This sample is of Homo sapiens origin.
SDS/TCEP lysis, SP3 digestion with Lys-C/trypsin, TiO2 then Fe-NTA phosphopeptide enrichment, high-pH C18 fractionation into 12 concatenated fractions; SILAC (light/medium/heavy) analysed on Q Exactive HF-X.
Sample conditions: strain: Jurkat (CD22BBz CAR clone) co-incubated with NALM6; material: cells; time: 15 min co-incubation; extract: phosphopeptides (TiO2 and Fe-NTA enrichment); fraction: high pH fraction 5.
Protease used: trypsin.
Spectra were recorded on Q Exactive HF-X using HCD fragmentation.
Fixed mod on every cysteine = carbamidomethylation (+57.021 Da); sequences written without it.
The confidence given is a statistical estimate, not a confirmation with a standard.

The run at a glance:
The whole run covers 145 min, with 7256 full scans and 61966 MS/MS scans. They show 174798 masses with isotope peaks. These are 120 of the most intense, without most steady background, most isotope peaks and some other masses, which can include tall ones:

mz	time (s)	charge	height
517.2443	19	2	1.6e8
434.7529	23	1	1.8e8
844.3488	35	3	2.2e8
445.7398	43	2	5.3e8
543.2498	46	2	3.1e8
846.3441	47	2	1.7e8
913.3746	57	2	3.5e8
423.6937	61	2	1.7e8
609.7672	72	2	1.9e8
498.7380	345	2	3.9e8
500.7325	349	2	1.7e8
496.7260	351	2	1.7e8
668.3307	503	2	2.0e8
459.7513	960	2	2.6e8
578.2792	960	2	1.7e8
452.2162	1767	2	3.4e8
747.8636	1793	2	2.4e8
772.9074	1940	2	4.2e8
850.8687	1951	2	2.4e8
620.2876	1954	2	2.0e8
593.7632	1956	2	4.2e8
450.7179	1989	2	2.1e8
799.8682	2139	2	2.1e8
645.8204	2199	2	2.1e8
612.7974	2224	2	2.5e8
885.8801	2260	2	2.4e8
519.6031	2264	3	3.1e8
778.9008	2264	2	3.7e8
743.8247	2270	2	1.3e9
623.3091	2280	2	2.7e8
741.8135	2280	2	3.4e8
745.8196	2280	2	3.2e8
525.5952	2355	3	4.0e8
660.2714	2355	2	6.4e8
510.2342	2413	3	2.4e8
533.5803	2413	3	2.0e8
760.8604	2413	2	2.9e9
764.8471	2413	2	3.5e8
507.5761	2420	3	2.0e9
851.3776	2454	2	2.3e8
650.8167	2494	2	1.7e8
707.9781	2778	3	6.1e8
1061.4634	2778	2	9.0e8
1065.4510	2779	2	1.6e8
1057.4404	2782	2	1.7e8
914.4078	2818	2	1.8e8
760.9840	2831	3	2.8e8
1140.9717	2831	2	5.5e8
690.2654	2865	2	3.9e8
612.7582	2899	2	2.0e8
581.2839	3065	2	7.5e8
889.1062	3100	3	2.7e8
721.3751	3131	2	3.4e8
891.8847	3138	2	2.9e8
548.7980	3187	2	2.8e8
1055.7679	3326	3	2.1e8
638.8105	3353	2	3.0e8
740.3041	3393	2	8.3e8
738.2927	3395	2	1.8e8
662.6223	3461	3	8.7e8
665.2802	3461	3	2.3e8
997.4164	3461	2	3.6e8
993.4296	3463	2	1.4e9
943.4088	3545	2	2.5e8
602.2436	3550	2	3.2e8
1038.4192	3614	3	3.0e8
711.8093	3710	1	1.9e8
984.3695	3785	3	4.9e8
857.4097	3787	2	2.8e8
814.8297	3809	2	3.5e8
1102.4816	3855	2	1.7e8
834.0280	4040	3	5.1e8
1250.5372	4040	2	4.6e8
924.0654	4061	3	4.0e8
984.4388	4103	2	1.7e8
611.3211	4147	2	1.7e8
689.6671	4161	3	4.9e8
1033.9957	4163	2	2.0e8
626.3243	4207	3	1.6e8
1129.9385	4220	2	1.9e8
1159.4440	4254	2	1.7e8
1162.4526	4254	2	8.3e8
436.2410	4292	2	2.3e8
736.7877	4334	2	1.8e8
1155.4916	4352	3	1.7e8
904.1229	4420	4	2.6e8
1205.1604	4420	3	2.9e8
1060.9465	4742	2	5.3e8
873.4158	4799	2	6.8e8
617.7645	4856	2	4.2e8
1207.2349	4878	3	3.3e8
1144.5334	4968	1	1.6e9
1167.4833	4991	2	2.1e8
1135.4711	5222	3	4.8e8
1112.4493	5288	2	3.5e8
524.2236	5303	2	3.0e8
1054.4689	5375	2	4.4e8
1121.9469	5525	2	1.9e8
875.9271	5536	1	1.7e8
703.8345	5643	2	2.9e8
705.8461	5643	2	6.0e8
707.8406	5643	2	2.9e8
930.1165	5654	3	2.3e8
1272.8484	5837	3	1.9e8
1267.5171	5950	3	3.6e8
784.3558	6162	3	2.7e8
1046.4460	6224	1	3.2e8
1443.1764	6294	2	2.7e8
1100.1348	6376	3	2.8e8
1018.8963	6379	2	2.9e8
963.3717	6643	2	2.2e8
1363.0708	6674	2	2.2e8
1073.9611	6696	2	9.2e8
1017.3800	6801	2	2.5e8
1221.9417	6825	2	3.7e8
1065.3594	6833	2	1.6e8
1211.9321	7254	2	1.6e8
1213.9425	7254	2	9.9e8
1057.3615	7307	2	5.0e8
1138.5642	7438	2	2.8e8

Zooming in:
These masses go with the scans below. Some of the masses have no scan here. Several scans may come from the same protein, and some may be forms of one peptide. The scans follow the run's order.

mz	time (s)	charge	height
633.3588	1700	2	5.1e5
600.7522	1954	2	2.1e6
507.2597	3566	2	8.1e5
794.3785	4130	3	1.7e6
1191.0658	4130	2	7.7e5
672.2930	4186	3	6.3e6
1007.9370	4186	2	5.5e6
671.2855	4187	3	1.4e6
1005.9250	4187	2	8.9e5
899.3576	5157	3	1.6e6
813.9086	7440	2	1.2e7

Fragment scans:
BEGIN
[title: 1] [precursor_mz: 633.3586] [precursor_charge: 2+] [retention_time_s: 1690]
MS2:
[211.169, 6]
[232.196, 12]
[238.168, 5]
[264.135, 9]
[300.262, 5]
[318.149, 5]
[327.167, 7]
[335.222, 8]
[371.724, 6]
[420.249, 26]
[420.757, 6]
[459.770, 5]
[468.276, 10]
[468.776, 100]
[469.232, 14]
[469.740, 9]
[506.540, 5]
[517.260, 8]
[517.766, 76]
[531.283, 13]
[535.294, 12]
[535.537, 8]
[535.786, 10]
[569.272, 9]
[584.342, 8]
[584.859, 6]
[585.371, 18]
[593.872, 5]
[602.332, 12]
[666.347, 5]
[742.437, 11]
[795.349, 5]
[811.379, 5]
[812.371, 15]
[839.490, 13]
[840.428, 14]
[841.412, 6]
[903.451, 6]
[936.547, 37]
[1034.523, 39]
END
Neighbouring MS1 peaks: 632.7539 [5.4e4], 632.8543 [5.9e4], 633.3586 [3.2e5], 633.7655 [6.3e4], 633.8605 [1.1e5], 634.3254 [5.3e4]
Fragment matches: 238.168 (y2 +SK[Label:2H(4)]), 335.222 (y3 +P), 840.428 (y7), 469.232 (y8^2 +P), 1034.523 (y9 +P), 517.766 (y9^2), 232.196 (b2 +VK[Label:2H(4)]), 742.437 (y7-H3PO4), 371.724 (y7-H3PO4^2), 839.490 (y8-H3PO4), 420.249 (y8-H3PO4^2), 936.547 (y9-H3PO4), 468.776 (y9-H3PO4^2)
Likeliest peptide: VK[Label:2H(4)]PPPQIS[Phospho]PSK[Label:2H(4)] (0.98)
Source protein: BCAS3 microtubule associated cell migration factor (BCAS3, Q9H6U6)

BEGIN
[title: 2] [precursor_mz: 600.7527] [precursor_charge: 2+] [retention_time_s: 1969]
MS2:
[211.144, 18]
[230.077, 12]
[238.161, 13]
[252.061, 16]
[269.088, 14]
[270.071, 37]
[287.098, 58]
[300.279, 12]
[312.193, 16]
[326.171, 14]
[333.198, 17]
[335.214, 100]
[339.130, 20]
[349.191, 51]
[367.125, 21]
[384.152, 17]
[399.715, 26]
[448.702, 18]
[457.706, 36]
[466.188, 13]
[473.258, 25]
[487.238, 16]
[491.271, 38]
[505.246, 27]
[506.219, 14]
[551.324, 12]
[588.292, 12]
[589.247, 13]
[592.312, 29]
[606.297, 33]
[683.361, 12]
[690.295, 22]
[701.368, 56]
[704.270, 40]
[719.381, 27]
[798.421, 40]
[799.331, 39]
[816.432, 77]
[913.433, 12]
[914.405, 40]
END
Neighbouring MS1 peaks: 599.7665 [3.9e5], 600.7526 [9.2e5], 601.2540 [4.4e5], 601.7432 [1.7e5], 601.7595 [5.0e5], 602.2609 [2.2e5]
Fragment matches: -
Likeliest peptide: unassigned

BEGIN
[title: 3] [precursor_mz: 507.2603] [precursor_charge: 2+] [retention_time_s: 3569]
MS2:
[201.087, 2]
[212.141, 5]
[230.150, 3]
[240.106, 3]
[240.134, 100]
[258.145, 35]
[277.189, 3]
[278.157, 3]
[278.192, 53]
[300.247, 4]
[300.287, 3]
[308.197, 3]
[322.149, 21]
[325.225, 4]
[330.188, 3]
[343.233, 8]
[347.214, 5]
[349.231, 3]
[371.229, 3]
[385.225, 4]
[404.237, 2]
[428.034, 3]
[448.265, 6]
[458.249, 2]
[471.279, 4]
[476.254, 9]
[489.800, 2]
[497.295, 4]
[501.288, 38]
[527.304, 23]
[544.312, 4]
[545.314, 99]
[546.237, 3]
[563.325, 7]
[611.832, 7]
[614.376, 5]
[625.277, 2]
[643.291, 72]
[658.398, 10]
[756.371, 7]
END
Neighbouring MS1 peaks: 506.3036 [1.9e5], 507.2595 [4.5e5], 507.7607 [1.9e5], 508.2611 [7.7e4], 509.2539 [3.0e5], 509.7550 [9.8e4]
Fragment matches: 278.192 (y2 +PR[Label:13C(6)]), 546.237 (y4 +TS[Phospho]), 643.291 (y5 +P), 322.149 (y5^2), 756.371 (y6 +L), 258.145 (b3 +GSL), 371.229 (b4 +L), 347.214 (y3-H3PO4), 448.265 (y4-H3PO4), 545.314 (y5-H3PO4), 625.277 (y5-H2O), 658.398 (y6-H3PO4), 240.134 (b3-H2O), 230.150 (a3), 343.233 (a4)
Likeliest peptide: GSLLPTS[Phospho]PR[Label:13C(6)] (0.98)
Source protein: Isoform 2 of Bromodomain-containing protein 8 (BRD8, Q9H0E9-2) (or a close relative)

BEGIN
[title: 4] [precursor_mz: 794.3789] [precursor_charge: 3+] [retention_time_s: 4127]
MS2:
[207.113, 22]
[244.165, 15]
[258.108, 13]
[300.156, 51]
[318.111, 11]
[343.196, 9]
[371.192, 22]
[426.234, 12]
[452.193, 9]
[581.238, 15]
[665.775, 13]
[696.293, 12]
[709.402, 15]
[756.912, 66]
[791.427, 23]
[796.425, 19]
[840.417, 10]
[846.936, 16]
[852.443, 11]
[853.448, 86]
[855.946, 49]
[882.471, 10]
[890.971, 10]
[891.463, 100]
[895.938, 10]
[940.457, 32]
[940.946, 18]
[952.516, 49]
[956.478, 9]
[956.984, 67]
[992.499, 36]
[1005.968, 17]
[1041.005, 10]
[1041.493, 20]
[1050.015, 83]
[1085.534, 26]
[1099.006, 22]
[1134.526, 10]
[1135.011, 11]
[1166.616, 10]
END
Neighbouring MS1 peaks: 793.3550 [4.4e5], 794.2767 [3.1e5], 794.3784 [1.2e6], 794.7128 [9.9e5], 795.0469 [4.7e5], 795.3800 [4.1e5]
Fragment matches: 709.402 (y6), 796.425 (y7 +S), 853.448 (y8 +G), 952.516 (y9 +V), 1166.616 (y11 +DV), 756.912 (y14^2 +PSR[Label:13C(6)]), 840.417 (y15^2 +S[Phospho]), 940.457 (y17^2 +AE), 1005.968 (y18^2 +M), 1041.493 (y19^2 +A), 1099.006 (y20^2 +D), 1134.526 (y21^2 +A), 300.156 (b3 +LAD), 371.192 (b4 +A), 665.775 (b12^2), 791.427 (y15-H3PO4^2), 855.946 (y16-H3PO4^2), 895.938 (y16-H2O^2), 891.463 (y17-H3PO4^2), 956.984 (y18-H3PO4^2), 992.499 (y19-H3PO4^2), 1050.015 (y20-H3PO4^2), 1085.534 (y21-H3PO4^2), 343.196 (a4), 258.108 (int(ADA)), 318.111 (int(DAM))
Likeliest peptide: LADAMAES[Phospho]PSR[Label:13C(6)]DVVGSGTELQR[Label:13C(6)] (0.99)
Source protein: BCAS3 microtubule associated cell migration factor (BCAS3, Q9H6U6)

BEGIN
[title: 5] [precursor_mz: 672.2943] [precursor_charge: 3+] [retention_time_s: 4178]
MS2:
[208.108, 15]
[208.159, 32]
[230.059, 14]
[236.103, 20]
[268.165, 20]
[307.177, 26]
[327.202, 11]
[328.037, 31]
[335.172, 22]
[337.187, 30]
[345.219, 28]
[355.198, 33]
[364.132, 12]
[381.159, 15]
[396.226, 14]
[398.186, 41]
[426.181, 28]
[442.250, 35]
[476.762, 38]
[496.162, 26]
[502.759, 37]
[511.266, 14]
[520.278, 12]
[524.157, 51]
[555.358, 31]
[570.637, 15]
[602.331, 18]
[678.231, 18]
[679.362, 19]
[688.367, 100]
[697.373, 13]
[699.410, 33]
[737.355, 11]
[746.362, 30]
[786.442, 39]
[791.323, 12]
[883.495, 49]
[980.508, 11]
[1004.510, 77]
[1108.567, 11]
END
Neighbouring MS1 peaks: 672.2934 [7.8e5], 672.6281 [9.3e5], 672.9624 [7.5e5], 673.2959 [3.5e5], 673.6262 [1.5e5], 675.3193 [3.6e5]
Fragment matches: 208.159 (y2 +GK[Label:2H(4)]), 345.219 (y3 +H), 555.358 (y5 +PL), 699.410 (y7 +GS), 786.442 (y8 +S), 883.495 (y9 +P), 442.250 (y9^2), 746.362 (y15^2), 328.037 (b2 +CS[Phospho]), 524.157 (b4 +PV), 678.231 (b6 +PG), 791.323 (b7 +L), 476.762 (y10-H3PO4^2), 520.278 (y11-H3PO4^2), 697.373 (y15-H3PO4^2), 737.355 (y15-H2O^2), 230.059 (b2-H3PO4), 426.181 (b4-H3PO4), 496.162 (a4), 268.165 (int(PGL)), 355.198 (int(PGLS))
Likeliest peptide: CS[Phospho]PVPGLSSS[Phospho]PSGSPLHGK[Label:2H(4)] (0.95) or CS[Phospho]PVPGLSS[Phospho]SPSGSPLHGK[Label:2H(4)] (0.05)
Positional isomers that this scan does not fully resolve.
Source protein: BCAS3 microtubule associated cell migration factor (BCAS3, Q9H6U6)

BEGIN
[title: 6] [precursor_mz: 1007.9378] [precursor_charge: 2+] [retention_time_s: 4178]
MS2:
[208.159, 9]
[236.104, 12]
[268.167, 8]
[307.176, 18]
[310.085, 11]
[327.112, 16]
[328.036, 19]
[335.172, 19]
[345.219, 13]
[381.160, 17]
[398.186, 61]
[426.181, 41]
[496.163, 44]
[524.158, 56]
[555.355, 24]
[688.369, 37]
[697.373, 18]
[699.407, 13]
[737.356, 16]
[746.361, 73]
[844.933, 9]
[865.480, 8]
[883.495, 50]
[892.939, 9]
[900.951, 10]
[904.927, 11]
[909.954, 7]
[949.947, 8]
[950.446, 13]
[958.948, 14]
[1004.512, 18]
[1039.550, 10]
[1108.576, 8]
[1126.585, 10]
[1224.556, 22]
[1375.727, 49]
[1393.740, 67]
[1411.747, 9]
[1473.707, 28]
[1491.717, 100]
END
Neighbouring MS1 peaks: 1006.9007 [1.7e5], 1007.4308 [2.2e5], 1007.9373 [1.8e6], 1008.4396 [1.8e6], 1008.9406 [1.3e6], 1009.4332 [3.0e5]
The same neutral mass as scan 5, in a different charge state and at about the same time. The peaks in common include that scan's b2, b4, y2, y3, y5, y7, y9 and y15^2.
Fragment matches: 208.159 (y2 +GK[Label:2H(4)]), 345.219 (y3 +H), 555.355 (y5 +PL), 699.407 (y7 +GS), 883.495 (y9 +PS), 1224.556 (y12 +SSS[Phospho]), 1491.717 (y15 +PGL), 746.361 (y15^2), 328.036 (b2 +CS[Phospho]), 524.158 (b4 +PV), 865.480 (y9-H2O), 1039.550 (y11-H3PO4), 1126.585 (y12-H3PO4), 1393.740 (y15-H3PO4), 1473.707 (y15-H2O), 697.373 (y15-H3PO4^2), 737.356 (y15-H2O^2), 327.112 (b3-H3PO4), 426.181 (b4-H3PO4), 496.163 (a4), 958.948 (p-H3PO4^2), 268.167 (int(PGL))
Likeliest peptide: CS[Phospho]PVPGLSSS[Phospho]PSGSPLHGK[Label:2H(4)] (0.90) or CS[Phospho]PVPGLSS[Phospho]SPSGSPLHGK[Label:2H(4)] (0.05)
Positional isomers that this scan does not fully resolve.
Source protein: BCAS3 microtubule associated cell migration factor (BCAS3, Q9H6U6)

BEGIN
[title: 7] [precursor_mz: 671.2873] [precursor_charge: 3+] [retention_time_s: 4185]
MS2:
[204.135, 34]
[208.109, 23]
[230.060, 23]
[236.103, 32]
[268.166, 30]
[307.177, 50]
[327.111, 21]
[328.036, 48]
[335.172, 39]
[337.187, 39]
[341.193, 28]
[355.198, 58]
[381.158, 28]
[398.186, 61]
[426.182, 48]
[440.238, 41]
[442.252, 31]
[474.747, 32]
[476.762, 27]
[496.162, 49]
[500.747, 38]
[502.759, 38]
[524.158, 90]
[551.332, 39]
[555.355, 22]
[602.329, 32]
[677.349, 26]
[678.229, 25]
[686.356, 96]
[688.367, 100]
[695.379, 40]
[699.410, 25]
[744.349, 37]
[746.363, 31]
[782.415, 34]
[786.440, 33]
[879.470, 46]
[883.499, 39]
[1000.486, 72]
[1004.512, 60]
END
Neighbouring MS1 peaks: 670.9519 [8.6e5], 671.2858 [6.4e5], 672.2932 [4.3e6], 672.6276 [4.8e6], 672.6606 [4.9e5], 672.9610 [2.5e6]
Fragment matches: 204.135 (y2 +GK), 341.193 (y3 +H), 551.332 (y5 +PL), 695.379 (y7 +GS), 782.415 (y8 +S), 879.470 (y9 +P), 440.238 (y9^2), 744.349 (y15^2), 328.036 (b2 +CS[Phospho]), 524.158 (b4 +PV), 678.229 (b6 +PG), 474.747 (y10-H3PO4^2), 230.060 (b2-H3PO4), 327.111 (b3-H3PO4), 426.182 (b4-H3PO4), 496.162 (a4), 268.166 (int(PGL)), 355.198 (int(PGLS))
Likeliest peptide: CS[Phospho]PVPGLSSS[Phospho]PSGSPLHGK as its M+1 isotope (0.85) or CS[Phospho]PVPGLS[Phospho]SSPSGSPLHGK as its M+1 isotope (0.10)
Positional isomers that this scan does not fully resolve.
Source protein: BCAS3 microtubule associated cell migration factor (BCAS3, Q9H6U6)

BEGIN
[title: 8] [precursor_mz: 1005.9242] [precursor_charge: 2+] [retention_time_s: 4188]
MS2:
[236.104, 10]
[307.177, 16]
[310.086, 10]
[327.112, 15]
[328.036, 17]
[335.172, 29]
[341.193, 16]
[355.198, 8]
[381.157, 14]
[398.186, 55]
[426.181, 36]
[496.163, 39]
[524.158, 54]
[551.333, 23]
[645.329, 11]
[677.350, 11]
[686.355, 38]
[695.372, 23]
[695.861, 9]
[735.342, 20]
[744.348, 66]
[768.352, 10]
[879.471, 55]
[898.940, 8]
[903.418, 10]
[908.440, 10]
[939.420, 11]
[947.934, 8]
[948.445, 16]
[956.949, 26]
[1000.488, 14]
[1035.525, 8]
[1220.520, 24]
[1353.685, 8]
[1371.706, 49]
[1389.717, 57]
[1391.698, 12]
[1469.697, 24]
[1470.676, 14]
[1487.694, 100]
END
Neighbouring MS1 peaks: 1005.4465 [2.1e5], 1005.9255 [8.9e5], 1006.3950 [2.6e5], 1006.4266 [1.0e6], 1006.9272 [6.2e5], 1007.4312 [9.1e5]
Compared with scan 6, this peptide measures about 4.03 Da lighter. Recurring here: that scan's b2 and b4. Shifted by that mass: that scan's y3 to 341.193, y5 to 551.333, y7 to 695.372, y9 to 879.471, y12 to 1220.520.
Fragment matches: 341.193 (y3 +HGK), 551.333 (y5 +PL), 695.372 (y7 +GS), 879.471 (y9 +PS), 1220.520 (y12 +SSS[Phospho]), 1487.694 (y15 +PGL), 744.348 (y15^2), 328.036 (b2 +CS[Phospho]), 524.158 (b4 +PV), 1035.525 (y11-H3PO4), 1389.717 (y15-H3PO4), 1469.697 (y15-H2O), 1470.676 (y15-NH3), 735.342 (y15-H2O^2), 327.112 (b3-H3PO4), 426.181 (b4-H3PO4), 496.163 (a4), 956.949 (p-H3PO4^2), 355.198 (int(PGLS))
Likeliest peptide: CS[Phospho]PVPGLSSS[Phospho]PSGSPLHGK (0.80) or CS[Phospho]PVPGLSS[Phospho]SPSGSPLHGK (0.10) or CS[Phospho]PVPGLS[Phospho]SSPSGSPLHGK (0.10)
Positional isomers that this scan does not fully resolve.
Source protein: BCAS3 microtubule associated cell migration factor (BCAS3, Q9H6U6)

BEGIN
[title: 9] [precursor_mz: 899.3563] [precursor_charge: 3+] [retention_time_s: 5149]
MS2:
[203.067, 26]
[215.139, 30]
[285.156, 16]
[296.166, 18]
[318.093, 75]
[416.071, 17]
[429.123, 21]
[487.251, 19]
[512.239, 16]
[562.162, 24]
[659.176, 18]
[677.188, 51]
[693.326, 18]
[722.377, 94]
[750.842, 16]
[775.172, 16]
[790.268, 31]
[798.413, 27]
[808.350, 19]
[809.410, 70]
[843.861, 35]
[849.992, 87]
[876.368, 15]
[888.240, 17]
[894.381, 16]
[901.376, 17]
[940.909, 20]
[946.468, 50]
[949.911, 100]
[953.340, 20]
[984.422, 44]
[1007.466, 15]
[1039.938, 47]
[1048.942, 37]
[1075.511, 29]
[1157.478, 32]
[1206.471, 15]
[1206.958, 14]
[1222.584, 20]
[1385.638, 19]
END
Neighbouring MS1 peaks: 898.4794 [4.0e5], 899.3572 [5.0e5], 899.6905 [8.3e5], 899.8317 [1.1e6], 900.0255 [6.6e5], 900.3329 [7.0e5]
Fragment matches: 296.166 (y2 +DR[Label:13C(6)]), 512.239 (y4 +SE), 722.377 (y6 +PL), 809.410 (y7 +S), 946.468 (y8 +H), 1075.511 (y9 +E), 1222.584 (y10 +F), 1385.638 (y11 +Y), 693.326 (y11^2), 750.842 (y12^2 +D), 808.350 (y13^2 +D), 843.861 (y14^2 +A), 901.376 (y15^2 +D), 949.911 (y16^2 +P), 1206.471 (y20^2), 285.156 (b3 +GLN), 940.909 (y16-H2O^2), 984.422 (y17-H3PO4^2), 1048.942 (y18-H3PO4^2), 1157.478 (y20-H3PO4^2)
Likeliest peptide: GLNGCES[Phospho]PDADDYFEHSPLSEDR[Label:13C(6)] (0.99)
Source protein: Isoform MEFA of Myocyte-specific enhancer factor 2A (MEF2A, Q02078-2)

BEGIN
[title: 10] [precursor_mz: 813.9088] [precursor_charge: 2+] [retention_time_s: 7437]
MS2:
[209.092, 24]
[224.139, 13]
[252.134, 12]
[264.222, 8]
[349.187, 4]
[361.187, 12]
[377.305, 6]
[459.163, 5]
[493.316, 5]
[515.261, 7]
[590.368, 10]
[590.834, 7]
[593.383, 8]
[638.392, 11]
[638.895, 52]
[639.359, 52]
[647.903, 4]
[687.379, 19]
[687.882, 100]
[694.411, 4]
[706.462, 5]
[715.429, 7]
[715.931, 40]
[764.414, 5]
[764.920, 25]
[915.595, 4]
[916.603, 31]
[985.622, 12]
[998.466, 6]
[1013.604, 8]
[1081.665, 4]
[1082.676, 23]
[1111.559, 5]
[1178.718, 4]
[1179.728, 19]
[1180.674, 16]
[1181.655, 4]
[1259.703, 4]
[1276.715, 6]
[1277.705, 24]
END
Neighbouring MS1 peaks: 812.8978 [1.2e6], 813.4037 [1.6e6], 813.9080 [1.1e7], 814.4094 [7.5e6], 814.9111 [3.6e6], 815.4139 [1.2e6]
Fragment matches: 264.222 (y2 +LK[Label:2H(4)]), 377.305 (y3 +L), 593.383 (y5 +SE), 706.462 (y6 +L), 916.603 (y8 +PL), 1180.674 (y10 +PS[Phospho]), 590.834 (y10^2), 1277.705 (y11 +P), 639.359 (y11^2), 687.882 (y12^2 +P), 985.622 (y9-H3PO4), 493.316 (y9-H3PO4^2), 1082.676 (y10-H3PO4), 1179.728 (y11-H3PO4), 1259.703 (y11-H2O), 590.368 (y11-H3PO4^2), 638.895 (y12-H3PO4^2), 252.134 (b3-H3PO4), 349.187 (b4-H3PO4), 764.920 (p-H3PO4^2), 459.163 (int(PPPS[Phospho]))
Likeliest peptide: AT[Phospho]PPPS[Phospho]PLLSELLK[Label:2H(4)] (0.99)
Source protein: Isoform 2 of Bromodomain-containing protein 8 (BRD8, Q9H0E9-2) (or a close relative)

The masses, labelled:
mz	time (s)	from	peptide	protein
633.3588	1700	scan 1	VK[Label:2H(4)]PPPQIS[Phospho]PSK[Label:2H(4)]	BCAS3
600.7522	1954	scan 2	unknown	-
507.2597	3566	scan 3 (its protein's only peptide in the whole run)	GSLLPTS[Phospho]PR[Label:13C(6)]	BRD8 (or a close relative) (rests on one peptide)
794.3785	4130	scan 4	LADAMAES[Phospho]PSR[Label:13C(6)]DVVGSGTELQR[Label:13C(6)]	BCAS3
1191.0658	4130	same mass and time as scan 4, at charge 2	LADAMAES[Phospho]PSR[Label:13C(6)]DVVGSGTELQR[Label:13C(6)]	BCAS3
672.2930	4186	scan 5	CS[Phospho]PVPGLSSS[Phospho]PSGSPLHGK[Label:2H(4)] (site uncertain)	BCAS3
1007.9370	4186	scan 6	CS[Phospho]PVPGLSSS[Phospho]PSGSPLHGK[Label:2H(4)] (site uncertain)	BCAS3
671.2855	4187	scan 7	CS[Phospho]PVPGLSSS[Phospho]PSGSPLHGK as its M+1 isotope (site uncertain)	BCAS3
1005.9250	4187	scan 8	CS[Phospho]PVPGLSSS[Phospho]PSGSPLHGK (site uncertain)	BCAS3
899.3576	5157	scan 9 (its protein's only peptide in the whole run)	GLNGCES[Phospho]PDADDYFEHSPLSEDR[Label:13C(6)]	MEF2A (rests on one peptide)
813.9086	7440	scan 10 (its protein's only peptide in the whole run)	AT[Phospho]PPPS[Phospho]PLLSELLK[Label:2H(4)]	BRD8 (or a close relative) (rests on one peptide)

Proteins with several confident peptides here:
- Scans 1, 4, 5, 6, 7 and 8: 3 peptides of BCAS3 microtubule associated cell migration factor (BCAS3, Q9H6U6). These scans cover residues 479-497, 563-573 and 862-883 of its 928 residues.
- Scans 3 and 10: 2 peptides of Isoform 2 of Bromodomain-containing protein 8 (BRD8, Q9H0E9-2). These scans cover residues 263-276 and 278-286 of its 951 residues. Each could also come from a close relative.